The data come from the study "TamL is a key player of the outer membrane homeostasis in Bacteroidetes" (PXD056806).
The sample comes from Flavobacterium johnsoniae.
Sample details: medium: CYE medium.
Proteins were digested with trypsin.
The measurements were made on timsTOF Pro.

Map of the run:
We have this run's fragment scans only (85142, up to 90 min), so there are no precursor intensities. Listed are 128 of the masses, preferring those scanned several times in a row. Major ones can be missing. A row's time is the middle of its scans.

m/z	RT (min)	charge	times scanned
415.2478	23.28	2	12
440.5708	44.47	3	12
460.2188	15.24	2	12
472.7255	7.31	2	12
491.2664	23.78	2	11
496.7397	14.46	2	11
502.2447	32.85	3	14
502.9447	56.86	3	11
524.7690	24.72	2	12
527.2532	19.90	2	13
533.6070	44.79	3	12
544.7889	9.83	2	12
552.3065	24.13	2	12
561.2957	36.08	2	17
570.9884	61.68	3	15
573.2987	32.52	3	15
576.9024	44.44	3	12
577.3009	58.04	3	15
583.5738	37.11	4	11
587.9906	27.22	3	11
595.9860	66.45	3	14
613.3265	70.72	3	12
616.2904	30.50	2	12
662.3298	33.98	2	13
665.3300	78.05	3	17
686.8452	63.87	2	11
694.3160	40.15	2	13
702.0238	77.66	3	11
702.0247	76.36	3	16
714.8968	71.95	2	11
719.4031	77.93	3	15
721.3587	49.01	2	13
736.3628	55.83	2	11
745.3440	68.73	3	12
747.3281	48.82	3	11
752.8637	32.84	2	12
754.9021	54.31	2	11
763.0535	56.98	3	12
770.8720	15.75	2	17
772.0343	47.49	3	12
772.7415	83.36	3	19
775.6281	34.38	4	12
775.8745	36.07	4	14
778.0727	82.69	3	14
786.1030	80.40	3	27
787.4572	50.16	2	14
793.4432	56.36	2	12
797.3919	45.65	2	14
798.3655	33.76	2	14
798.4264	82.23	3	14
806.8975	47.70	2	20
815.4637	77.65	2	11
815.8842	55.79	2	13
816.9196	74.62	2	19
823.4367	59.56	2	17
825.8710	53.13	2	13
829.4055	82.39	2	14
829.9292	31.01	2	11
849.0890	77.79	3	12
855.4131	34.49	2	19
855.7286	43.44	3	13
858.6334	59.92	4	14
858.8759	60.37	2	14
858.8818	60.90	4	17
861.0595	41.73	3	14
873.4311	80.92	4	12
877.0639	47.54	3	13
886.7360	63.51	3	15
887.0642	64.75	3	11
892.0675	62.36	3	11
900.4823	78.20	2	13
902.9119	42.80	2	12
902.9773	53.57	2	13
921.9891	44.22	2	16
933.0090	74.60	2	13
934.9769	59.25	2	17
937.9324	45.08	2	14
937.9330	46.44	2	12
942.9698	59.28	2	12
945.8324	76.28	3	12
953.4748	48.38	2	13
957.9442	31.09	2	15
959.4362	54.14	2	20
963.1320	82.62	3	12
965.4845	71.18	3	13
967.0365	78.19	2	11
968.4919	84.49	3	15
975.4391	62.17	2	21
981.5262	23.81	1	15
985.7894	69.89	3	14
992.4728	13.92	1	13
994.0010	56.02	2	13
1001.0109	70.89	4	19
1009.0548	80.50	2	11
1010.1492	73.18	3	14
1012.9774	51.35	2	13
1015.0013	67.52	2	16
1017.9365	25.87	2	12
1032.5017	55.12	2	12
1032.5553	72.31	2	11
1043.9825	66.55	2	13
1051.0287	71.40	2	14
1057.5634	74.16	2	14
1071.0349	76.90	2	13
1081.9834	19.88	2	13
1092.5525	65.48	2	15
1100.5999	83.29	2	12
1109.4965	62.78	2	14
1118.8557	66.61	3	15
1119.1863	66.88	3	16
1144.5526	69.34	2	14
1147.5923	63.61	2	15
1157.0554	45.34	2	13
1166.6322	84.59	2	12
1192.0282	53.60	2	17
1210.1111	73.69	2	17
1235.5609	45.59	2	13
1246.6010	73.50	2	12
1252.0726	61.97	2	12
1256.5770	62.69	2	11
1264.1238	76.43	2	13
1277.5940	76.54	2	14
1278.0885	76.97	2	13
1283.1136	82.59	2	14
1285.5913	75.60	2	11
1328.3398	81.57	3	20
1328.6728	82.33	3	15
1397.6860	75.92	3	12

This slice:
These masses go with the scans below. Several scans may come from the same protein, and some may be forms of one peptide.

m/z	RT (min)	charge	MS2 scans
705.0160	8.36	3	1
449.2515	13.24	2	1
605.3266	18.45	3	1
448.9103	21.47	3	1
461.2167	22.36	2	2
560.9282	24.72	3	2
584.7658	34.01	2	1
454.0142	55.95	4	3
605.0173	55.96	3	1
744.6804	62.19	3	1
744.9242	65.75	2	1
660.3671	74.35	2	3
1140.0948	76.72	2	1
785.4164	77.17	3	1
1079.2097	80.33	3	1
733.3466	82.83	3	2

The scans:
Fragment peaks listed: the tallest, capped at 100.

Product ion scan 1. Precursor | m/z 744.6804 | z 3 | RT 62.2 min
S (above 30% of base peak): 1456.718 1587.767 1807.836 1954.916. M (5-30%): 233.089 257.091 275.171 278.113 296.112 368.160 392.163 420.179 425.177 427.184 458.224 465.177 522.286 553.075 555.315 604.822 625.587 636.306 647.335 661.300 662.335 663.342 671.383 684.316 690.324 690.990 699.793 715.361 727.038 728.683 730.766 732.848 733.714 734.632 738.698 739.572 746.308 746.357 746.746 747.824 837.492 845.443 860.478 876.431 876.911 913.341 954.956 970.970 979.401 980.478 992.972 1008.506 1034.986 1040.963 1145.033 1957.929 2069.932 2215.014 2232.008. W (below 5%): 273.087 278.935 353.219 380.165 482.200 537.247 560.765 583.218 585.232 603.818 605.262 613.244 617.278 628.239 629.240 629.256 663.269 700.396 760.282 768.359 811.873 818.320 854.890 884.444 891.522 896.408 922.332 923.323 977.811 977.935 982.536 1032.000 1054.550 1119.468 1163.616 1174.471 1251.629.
Candidates, best first:
  YNFGYMYSYSERPGTLAGR [confident]
Marked peaks: 1807.836 y16 | 1954.916 y17 | 1587.767 y14 | 1456.718 y13 | 278.113 b2 | 2232.008 parent | 647.335 y12^2+ | 1034.986 y18^2+ | 425.177 b3 | 368.160 int. FGY | 671.383 y7 | 465.177 b4-17 | 690.324 y18^3+ | 522.286 y10^2+ | 482.200 b4 | 922.332 b7-17 | 603.818 y11^2+ | 628.239 b5-17

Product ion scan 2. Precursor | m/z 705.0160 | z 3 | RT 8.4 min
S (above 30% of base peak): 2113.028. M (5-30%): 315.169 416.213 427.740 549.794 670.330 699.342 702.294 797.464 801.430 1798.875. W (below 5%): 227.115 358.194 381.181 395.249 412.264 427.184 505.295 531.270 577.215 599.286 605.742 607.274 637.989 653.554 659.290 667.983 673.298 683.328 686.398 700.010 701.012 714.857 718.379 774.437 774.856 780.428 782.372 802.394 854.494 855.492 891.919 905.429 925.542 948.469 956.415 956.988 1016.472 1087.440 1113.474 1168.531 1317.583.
Candidates, best first:
  SNLENKNTDNEGINASHKK [probable]
Marked peaks: 2113.028 parent | 315.169 b3 | 1798.875 y16 | 699.342 parent-17^3+ | 797.464 y7 | 427.740 y8^2+ | 780.428 y7-17 | 637.989 y17^3+ | 854.494 y8 | 427.184 b4-17 | 412.264 y3 | 1016.472 b9 | 1113.474 b10-17 | 782.372 b7-18

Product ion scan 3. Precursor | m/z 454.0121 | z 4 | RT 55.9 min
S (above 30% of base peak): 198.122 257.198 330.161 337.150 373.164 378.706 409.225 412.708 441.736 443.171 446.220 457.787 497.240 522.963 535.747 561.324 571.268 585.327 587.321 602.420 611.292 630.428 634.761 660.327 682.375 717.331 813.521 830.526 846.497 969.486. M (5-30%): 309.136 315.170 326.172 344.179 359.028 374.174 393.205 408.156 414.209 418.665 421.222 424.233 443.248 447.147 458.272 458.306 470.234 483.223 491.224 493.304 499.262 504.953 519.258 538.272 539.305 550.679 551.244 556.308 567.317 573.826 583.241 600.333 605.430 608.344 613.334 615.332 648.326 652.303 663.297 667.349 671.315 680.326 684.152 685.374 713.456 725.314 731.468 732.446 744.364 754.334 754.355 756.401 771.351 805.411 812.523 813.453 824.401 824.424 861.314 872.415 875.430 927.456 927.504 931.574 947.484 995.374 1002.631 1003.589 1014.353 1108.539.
Candidates, best first:
  IVKEDPEATVETIIKK [confident]
Marked peaks: 602.420 y5 | 830.526 y7 | 585.327 b5 | 682.375 b6 | 441.736 b8^2+ | 257.198 y2-18 | 457.787 y8-17^2+ | 813.521 y7-17 | 443.248 int. VETI | 493.304 y9-17^2+ | 713.456 y6-18 | 648.326 b12-17^2+ | 931.574 y8 | 567.317 y15^3+ | 344.179 int. ETI | 556.308 b15^3+ | 731.468 y6 | 326.172 int. ETI-18 | 1002.631 y9 | 812.523 y7-18

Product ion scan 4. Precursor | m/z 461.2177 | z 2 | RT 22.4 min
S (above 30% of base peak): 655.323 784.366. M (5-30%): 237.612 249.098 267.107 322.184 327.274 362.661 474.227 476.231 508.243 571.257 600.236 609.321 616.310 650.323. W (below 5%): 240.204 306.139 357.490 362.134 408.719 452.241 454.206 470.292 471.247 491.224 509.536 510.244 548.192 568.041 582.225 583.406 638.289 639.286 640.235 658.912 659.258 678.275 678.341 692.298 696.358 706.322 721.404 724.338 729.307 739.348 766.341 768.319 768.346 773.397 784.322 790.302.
Candidates, best first:
  HEFGEFR [probable]
Marked peaks: 655.323 y5 | 784.366 y6 | 600.236 b5 | 249.098 b2-18 | 267.107 b2 | 508.243 y4 | 322.184 y2 | 491.224 y4-17 | 766.341 y6-18 | 638.289 y5-17 | 729.307 b6-18 | 582.225 b5-18

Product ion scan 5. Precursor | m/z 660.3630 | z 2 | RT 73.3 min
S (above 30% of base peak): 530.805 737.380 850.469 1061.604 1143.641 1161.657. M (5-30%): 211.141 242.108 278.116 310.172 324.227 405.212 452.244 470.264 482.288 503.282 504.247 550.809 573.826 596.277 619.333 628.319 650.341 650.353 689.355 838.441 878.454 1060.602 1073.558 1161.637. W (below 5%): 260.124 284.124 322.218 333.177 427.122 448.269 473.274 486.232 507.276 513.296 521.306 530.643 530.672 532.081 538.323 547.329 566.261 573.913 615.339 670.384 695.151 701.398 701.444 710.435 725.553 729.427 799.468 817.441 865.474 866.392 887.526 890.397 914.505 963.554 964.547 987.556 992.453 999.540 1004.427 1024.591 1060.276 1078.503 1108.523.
Candidates, best first:
  ASTPLLSFGLADK [confident]
Marked peaks: 1143.641 y11-18 | 530.805 y10^2+ | 737.380 y7 | 1161.657 y11 | 850.469 y8 | 1060.602 y10 | 650.353 y6 | 482.288 y9^2+ | 503.282 y5 | 405.212 int. LSFG | 470.264 b5 | 452.244 b5-18 | 324.227 int. PLL | 333.177 y3 | 473.274 y9-18^2+ | 260.124 b3 | 670.384 b7 | 963.554 y9 | 987.556 b10 | 817.441 b8

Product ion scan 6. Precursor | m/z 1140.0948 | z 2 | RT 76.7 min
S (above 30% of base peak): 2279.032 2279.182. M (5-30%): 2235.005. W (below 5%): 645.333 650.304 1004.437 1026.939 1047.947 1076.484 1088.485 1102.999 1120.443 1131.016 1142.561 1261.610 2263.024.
Candidates, best first:
  SQFLEEEKIVDLVVGPDAYK [possible]
Marked peaks: 2279.182 parent | 650.304 y6

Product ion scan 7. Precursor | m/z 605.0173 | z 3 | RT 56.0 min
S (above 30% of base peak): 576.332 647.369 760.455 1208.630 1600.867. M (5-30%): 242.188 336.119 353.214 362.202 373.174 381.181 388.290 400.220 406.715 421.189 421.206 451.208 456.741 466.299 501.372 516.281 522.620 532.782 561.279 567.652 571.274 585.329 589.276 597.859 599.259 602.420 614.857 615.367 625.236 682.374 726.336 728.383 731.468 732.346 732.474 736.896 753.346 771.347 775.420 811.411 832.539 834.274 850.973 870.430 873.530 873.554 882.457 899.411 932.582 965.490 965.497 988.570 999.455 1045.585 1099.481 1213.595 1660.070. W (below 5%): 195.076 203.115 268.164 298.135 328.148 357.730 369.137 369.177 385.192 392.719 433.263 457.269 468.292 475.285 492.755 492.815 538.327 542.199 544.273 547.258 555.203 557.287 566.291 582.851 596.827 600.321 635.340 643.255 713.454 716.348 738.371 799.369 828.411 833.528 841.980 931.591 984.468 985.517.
The same neutral mass as scan 3, at another charge and at about the same time. Shared peaks include scan 3's b5, b6, y5, y6 and y8.
Candidates, best first:
  IVKEDPEATVETIIKK [confident]
Marked peaks: 1600.867 y14 | 882.457 b8 | 585.329 b5 | 731.468 y6 | 965.497 b9-18 | 602.420 y5 | 466.299 y8^2+ | 501.372 y4 | 388.290 y3 | 811.411 b7 | 682.374 b6 | 532.782 b10-18^2+ | 736.896 y13^2+ | 614.857 y11^2+ | 728.383 y13-17^2+ | 492.815 y9-18^2+ | 841.980 y15-17^2+ | 713.454 y6-18 | 931.591 y8 | 357.730 y6-17^2+
Likely co-fragmented peptide: YGDLIATINTK, 2+, precursor 604.83. Ions: 336.119 b3 | 362.202 y3 | 475.285 y4 | 576.332 y5 | 647.369 y6 | 760.455 y7 | 988.570 y9 | 1045.585 y10

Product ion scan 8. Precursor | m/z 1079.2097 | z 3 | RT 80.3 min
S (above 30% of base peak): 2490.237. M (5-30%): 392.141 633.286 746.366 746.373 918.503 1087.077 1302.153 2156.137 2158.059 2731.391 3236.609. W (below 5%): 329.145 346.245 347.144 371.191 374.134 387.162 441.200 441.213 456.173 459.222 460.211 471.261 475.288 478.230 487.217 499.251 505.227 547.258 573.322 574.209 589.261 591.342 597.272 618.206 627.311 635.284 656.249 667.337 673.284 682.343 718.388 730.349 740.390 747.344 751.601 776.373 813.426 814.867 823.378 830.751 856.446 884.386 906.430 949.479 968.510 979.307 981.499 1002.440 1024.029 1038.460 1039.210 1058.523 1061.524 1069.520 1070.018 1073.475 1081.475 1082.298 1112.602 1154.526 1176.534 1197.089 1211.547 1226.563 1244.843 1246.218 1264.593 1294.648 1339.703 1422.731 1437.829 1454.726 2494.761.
Candidates, best first:
  EFDIQIPDDQAENIATVGQAISYIEEAKK [probable]
Marked peaks: 2490.237 y23 | 633.286 b5 | 746.373 b6 | 2731.391 y25 | 1302.153 y24^2+ | 392.141 b3 | 475.288 y4 | 505.227 b4 | 1197.089 y22^2+ | 441.200 int. IPDD | 487.217 b4-18 | 656.249 int. PDDQAE | 329.145 int. QAE | 374.134 b3-18 | 346.245 y3 | 1073.475 b9 | 718.388 y13^2+ | 1422.731 y26^2+ | 456.173 int. PDDQ

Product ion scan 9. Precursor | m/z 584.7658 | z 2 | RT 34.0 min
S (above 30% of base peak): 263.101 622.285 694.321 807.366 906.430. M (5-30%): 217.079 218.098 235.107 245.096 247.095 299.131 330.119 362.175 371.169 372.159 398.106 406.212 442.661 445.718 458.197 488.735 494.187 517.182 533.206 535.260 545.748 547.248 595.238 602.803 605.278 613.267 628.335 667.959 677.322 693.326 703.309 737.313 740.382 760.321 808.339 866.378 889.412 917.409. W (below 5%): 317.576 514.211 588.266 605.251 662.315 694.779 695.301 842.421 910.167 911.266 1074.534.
Candidates, best first:
  DFVNASEMQK [confident]
Marked peaks: 807.366 y7 | 263.101 b2 | 906.430 y8 | 622.285 y5 | 693.326 y6 | 235.107 a2 | 362.175 b3 | 889.412 y8-17 | 406.212 y3 | 547.248 b5 | 458.197 b4-18 | 245.096 b2-18 | 535.260 y4 | 605.251 y5-17

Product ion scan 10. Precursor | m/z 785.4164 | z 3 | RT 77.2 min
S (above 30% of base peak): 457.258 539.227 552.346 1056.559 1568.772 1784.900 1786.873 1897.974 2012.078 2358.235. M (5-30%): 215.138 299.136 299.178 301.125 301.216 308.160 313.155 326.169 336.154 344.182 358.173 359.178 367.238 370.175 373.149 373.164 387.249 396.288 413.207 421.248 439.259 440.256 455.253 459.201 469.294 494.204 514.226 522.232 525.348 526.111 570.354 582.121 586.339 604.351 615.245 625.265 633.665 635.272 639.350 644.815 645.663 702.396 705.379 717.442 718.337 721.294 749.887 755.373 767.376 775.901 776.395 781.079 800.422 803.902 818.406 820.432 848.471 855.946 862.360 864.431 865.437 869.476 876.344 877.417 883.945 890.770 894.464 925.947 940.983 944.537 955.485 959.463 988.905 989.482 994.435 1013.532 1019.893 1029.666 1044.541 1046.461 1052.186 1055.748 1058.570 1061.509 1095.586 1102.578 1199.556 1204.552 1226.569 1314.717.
Candidates, best first:
  EITLLGQNVDSYLWYGGGLKK [probable]
Marked peaks: 1897.974 y17 | 1056.559 y19^2+ | 1784.900 y16 | 457.258 b4 | 552.346 b5-18 | 570.354 b5 | 439.259 b4-18 | 940.983 y17-17^2+ | 326.169 b3-18 | 705.379 y7-17 | 215.138 a2 | 800.422 y14^2+ | 864.431 y15^2+ | 883.945 y16-18^2+ | 344.182 b3 | 1095.586 b20-18^2+ | 869.476 b8

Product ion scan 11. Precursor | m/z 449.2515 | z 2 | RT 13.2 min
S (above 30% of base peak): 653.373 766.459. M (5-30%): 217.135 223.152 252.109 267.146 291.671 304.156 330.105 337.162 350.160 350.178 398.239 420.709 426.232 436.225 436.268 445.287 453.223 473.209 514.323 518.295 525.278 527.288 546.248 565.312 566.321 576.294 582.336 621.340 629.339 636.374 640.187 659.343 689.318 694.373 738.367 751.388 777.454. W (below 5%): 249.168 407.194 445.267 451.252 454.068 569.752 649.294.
Candidates, best first:
  MIAHLQGK [confident]
Marked peaks: 653.373 y6 | 766.459 y7 | 582.336 y5 | 453.223 b4 | 694.373 b6 | 291.671 y5^2+ | 217.135 a2 | 566.321 b5 | 565.312 y5-17 | 751.388 b7

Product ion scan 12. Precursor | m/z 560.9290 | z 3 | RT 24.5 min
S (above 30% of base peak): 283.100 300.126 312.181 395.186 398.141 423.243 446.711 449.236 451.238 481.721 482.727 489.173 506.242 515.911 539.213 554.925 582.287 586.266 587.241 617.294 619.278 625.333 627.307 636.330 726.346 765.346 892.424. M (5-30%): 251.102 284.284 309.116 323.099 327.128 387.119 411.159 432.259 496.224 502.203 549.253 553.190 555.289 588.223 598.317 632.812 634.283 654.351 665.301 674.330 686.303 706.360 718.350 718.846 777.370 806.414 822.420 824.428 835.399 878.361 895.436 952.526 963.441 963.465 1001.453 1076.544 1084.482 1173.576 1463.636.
Candidates, best first:
  QTNSSSLAADAWHHR [probable]
Marked peaks: 892.424 y7 | 554.925 parent-18^3+ | 446.711 y7^2+ | 582.287 y10^2+ | 617.294 y11-17^2+ | 449.236 y3 | 726.346 y13^2+ | 312.181 y2 | 395.186 int. AWH | 587.241 b6-18 | 1076.544 y9 | 327.128 b3-17 | 718.350 b7 | 963.465 y8 | 588.223 b6-17 | 706.360 y5

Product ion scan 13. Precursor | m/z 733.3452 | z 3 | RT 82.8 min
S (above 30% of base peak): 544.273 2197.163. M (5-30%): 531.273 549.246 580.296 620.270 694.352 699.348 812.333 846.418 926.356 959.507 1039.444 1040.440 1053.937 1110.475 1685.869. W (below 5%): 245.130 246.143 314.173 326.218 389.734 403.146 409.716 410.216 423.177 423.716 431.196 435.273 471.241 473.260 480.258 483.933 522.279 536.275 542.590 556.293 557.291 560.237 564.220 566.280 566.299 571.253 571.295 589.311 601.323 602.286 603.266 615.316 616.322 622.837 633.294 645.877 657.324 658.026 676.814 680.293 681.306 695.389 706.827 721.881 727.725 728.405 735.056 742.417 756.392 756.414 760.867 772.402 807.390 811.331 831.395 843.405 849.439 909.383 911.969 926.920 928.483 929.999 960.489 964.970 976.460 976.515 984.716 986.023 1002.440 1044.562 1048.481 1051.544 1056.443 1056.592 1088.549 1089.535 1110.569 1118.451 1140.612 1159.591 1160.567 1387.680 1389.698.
Candidates, best first:
  KDGMIPGFIEALDMMTDGEK [probable]
Marked peaks: 926.356 y8 | 846.418 b8 | 1110.475 y10 | 694.352 b13^2+ | 959.507 b9 | 580.296 b11^2+ | 549.246 y5 | 699.348 b7 | 1039.444 y9 | 620.270 y11^2+ | 680.293 y6 | 423.716 b8^2+ | 1159.591 b11 | 676.814 y12^2+ | 471.241 b9-18^2+ | 1088.549 b10 | 633.294 y17^3+ | 403.146 int. TDGE | 431.196 int. ALDM | 314.173 int. IEA | 615.316 int. PGFIEA | 811.331 y7 | 571.295 b11-18^2+ | 1387.680 b13 | 480.258 b9^2+

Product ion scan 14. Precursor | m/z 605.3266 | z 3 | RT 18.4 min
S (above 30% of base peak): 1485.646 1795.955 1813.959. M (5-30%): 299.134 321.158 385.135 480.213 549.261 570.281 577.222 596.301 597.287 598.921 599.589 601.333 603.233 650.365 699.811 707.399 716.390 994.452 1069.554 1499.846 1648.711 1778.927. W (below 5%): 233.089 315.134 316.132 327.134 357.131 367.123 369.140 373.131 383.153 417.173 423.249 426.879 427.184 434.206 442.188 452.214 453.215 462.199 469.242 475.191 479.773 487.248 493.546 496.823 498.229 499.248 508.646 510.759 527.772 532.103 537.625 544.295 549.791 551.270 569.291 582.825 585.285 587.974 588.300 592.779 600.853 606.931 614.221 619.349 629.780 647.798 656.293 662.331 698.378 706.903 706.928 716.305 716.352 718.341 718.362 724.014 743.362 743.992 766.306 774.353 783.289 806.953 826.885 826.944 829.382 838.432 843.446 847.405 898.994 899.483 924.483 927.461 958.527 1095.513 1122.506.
Candidates, best first:
  QGESLVLENKPENTKK [confident]
Marked peaks: 1813.959 parent | 601.333 y5-18 | 650.365 y11^2+ | 1499.846 y13 | 716.390 y6 | 596.301 b6-18 | 597.287 b6-17 | 1069.554 y9-18 | 385.135 b4-17 | 707.399 y12^2+ iso1 | 698.378 y6-18 | 479.773 y8^2+ | 706.903 y12^2+ | 843.446 y15^2+ | 498.229 b5-17 | 315.134 b3 | 544.295 y9^2+ | 549.791 b10^2+ | 838.432 b8-18 | 958.527 y8 | 619.349 y5 | 469.242 int. ENKP
Likely co-fragmented peptide: YYSSESTFEGDNERK, 3+, precursor 604.59. Ions: 327.134 b2 | 718.341 y6 | 994.452 y8 | 1485.646 y13 | 1648.711 y14

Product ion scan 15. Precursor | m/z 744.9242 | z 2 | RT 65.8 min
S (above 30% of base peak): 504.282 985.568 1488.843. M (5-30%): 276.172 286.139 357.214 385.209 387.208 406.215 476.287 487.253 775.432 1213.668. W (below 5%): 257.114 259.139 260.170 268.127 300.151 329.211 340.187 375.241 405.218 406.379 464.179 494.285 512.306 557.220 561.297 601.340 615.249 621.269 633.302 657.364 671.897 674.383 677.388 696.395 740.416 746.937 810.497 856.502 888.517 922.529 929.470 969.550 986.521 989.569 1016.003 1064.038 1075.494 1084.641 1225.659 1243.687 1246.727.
Candidates, best first:
  FKEVPITLSLDAR [confident]
Marked peaks: 1488.843 parent | 985.568 y9 | 504.282 b4 | 476.287 a4 | 276.172 b2 | 387.208 b3-18 | 357.214 int. KEV | 1213.668 y11 | 775.432 y7 | 487.253 b4-17 | 561.297 y5 | 1084.641 y10 | 601.340 b5 | 674.383 y6 | 259.139 b2-17 | 512.306 int. PITLS | 405.218 b3 | 1225.659 b11-18 | 888.517 y8 | 696.395 b6-18 | 657.364 y6-17 | 1243.687 b11

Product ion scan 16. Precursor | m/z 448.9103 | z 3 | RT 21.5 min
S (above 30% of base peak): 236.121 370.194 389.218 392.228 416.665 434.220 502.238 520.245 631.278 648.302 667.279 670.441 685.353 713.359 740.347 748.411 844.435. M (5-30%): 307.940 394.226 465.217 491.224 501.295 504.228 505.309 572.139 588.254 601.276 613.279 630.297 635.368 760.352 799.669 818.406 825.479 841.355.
Candidates, best first:
  HIHLPVQSGSNR [probable]
Marked peaks: 520.245 y5 | 631.278 y6-17 | 648.302 y6 | 370.194 b3-18 | 502.238 y5-18 | 844.435 y8 | 630.297 y6-18 | 825.479 b7 | 501.295 b4

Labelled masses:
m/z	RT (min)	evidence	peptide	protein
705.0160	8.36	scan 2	SNLENKNTDNEGINASHKK	Uncharacterized protein (A5FA94)
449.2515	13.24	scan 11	MIAHLQGK	ruvA
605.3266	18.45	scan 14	QGESLVLENKPENTKK	miaB
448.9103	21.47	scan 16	HIHLPVQSGSNR	miaB
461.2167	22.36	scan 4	HEFGEFR	pcm
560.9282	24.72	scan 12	QTNSSSLAADAWHHR	Cation-efflux pump (A0A1J7BZE2)
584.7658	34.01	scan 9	DFVNASEMQK	miaB
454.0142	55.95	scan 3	IVKEDPEATVETIIKK	ruvA
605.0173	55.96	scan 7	IVKEDPEATVETIIKK	ruvA
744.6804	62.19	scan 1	YNFGYMYSYSERPGTLAGR	miaB
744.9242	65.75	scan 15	FKEVPITLSLDAR	Outer membrane protein beta-barrel domain-containing protein (A0A1M5ICY0)
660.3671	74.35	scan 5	ASTPLLSFGLADK	Uncharacterized membrane-anchored protein YjiN, DUF445 family (A0A1M5FWI9)
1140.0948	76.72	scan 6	SQFLEEEKIVDLVVGPDAYK (uncertain)	miaB, if the peptide is right
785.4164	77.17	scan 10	EITLLGQNVDSYLWYGGGLKK	miaB
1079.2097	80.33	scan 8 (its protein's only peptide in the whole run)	EFDIQIPDDQAENIATVGQAISYIEEAKK	acpP (rests on one peptide)
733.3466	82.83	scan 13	KDGMIPGFIEALDMMTDGEK	ppiB

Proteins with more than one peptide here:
- Scans 1, 9, 10, 14 and 16: 5 peptides of tRNA-2-methylthio-N(6)-dimethylallyladenosine synthase (miaB, A5FIU2). These scans cover residues 10-25, 216-246, 295-306 and 364-382 of its 481 residues. Scan 6 may belong here too.
- Scans 3, 7 and 11: 2 peptides of Holliday junction branch migration complex subunit RuvA (ruvA, A0A1M6RDB3). These scans cover residues 1-8 and 173-188 of its 193 residues.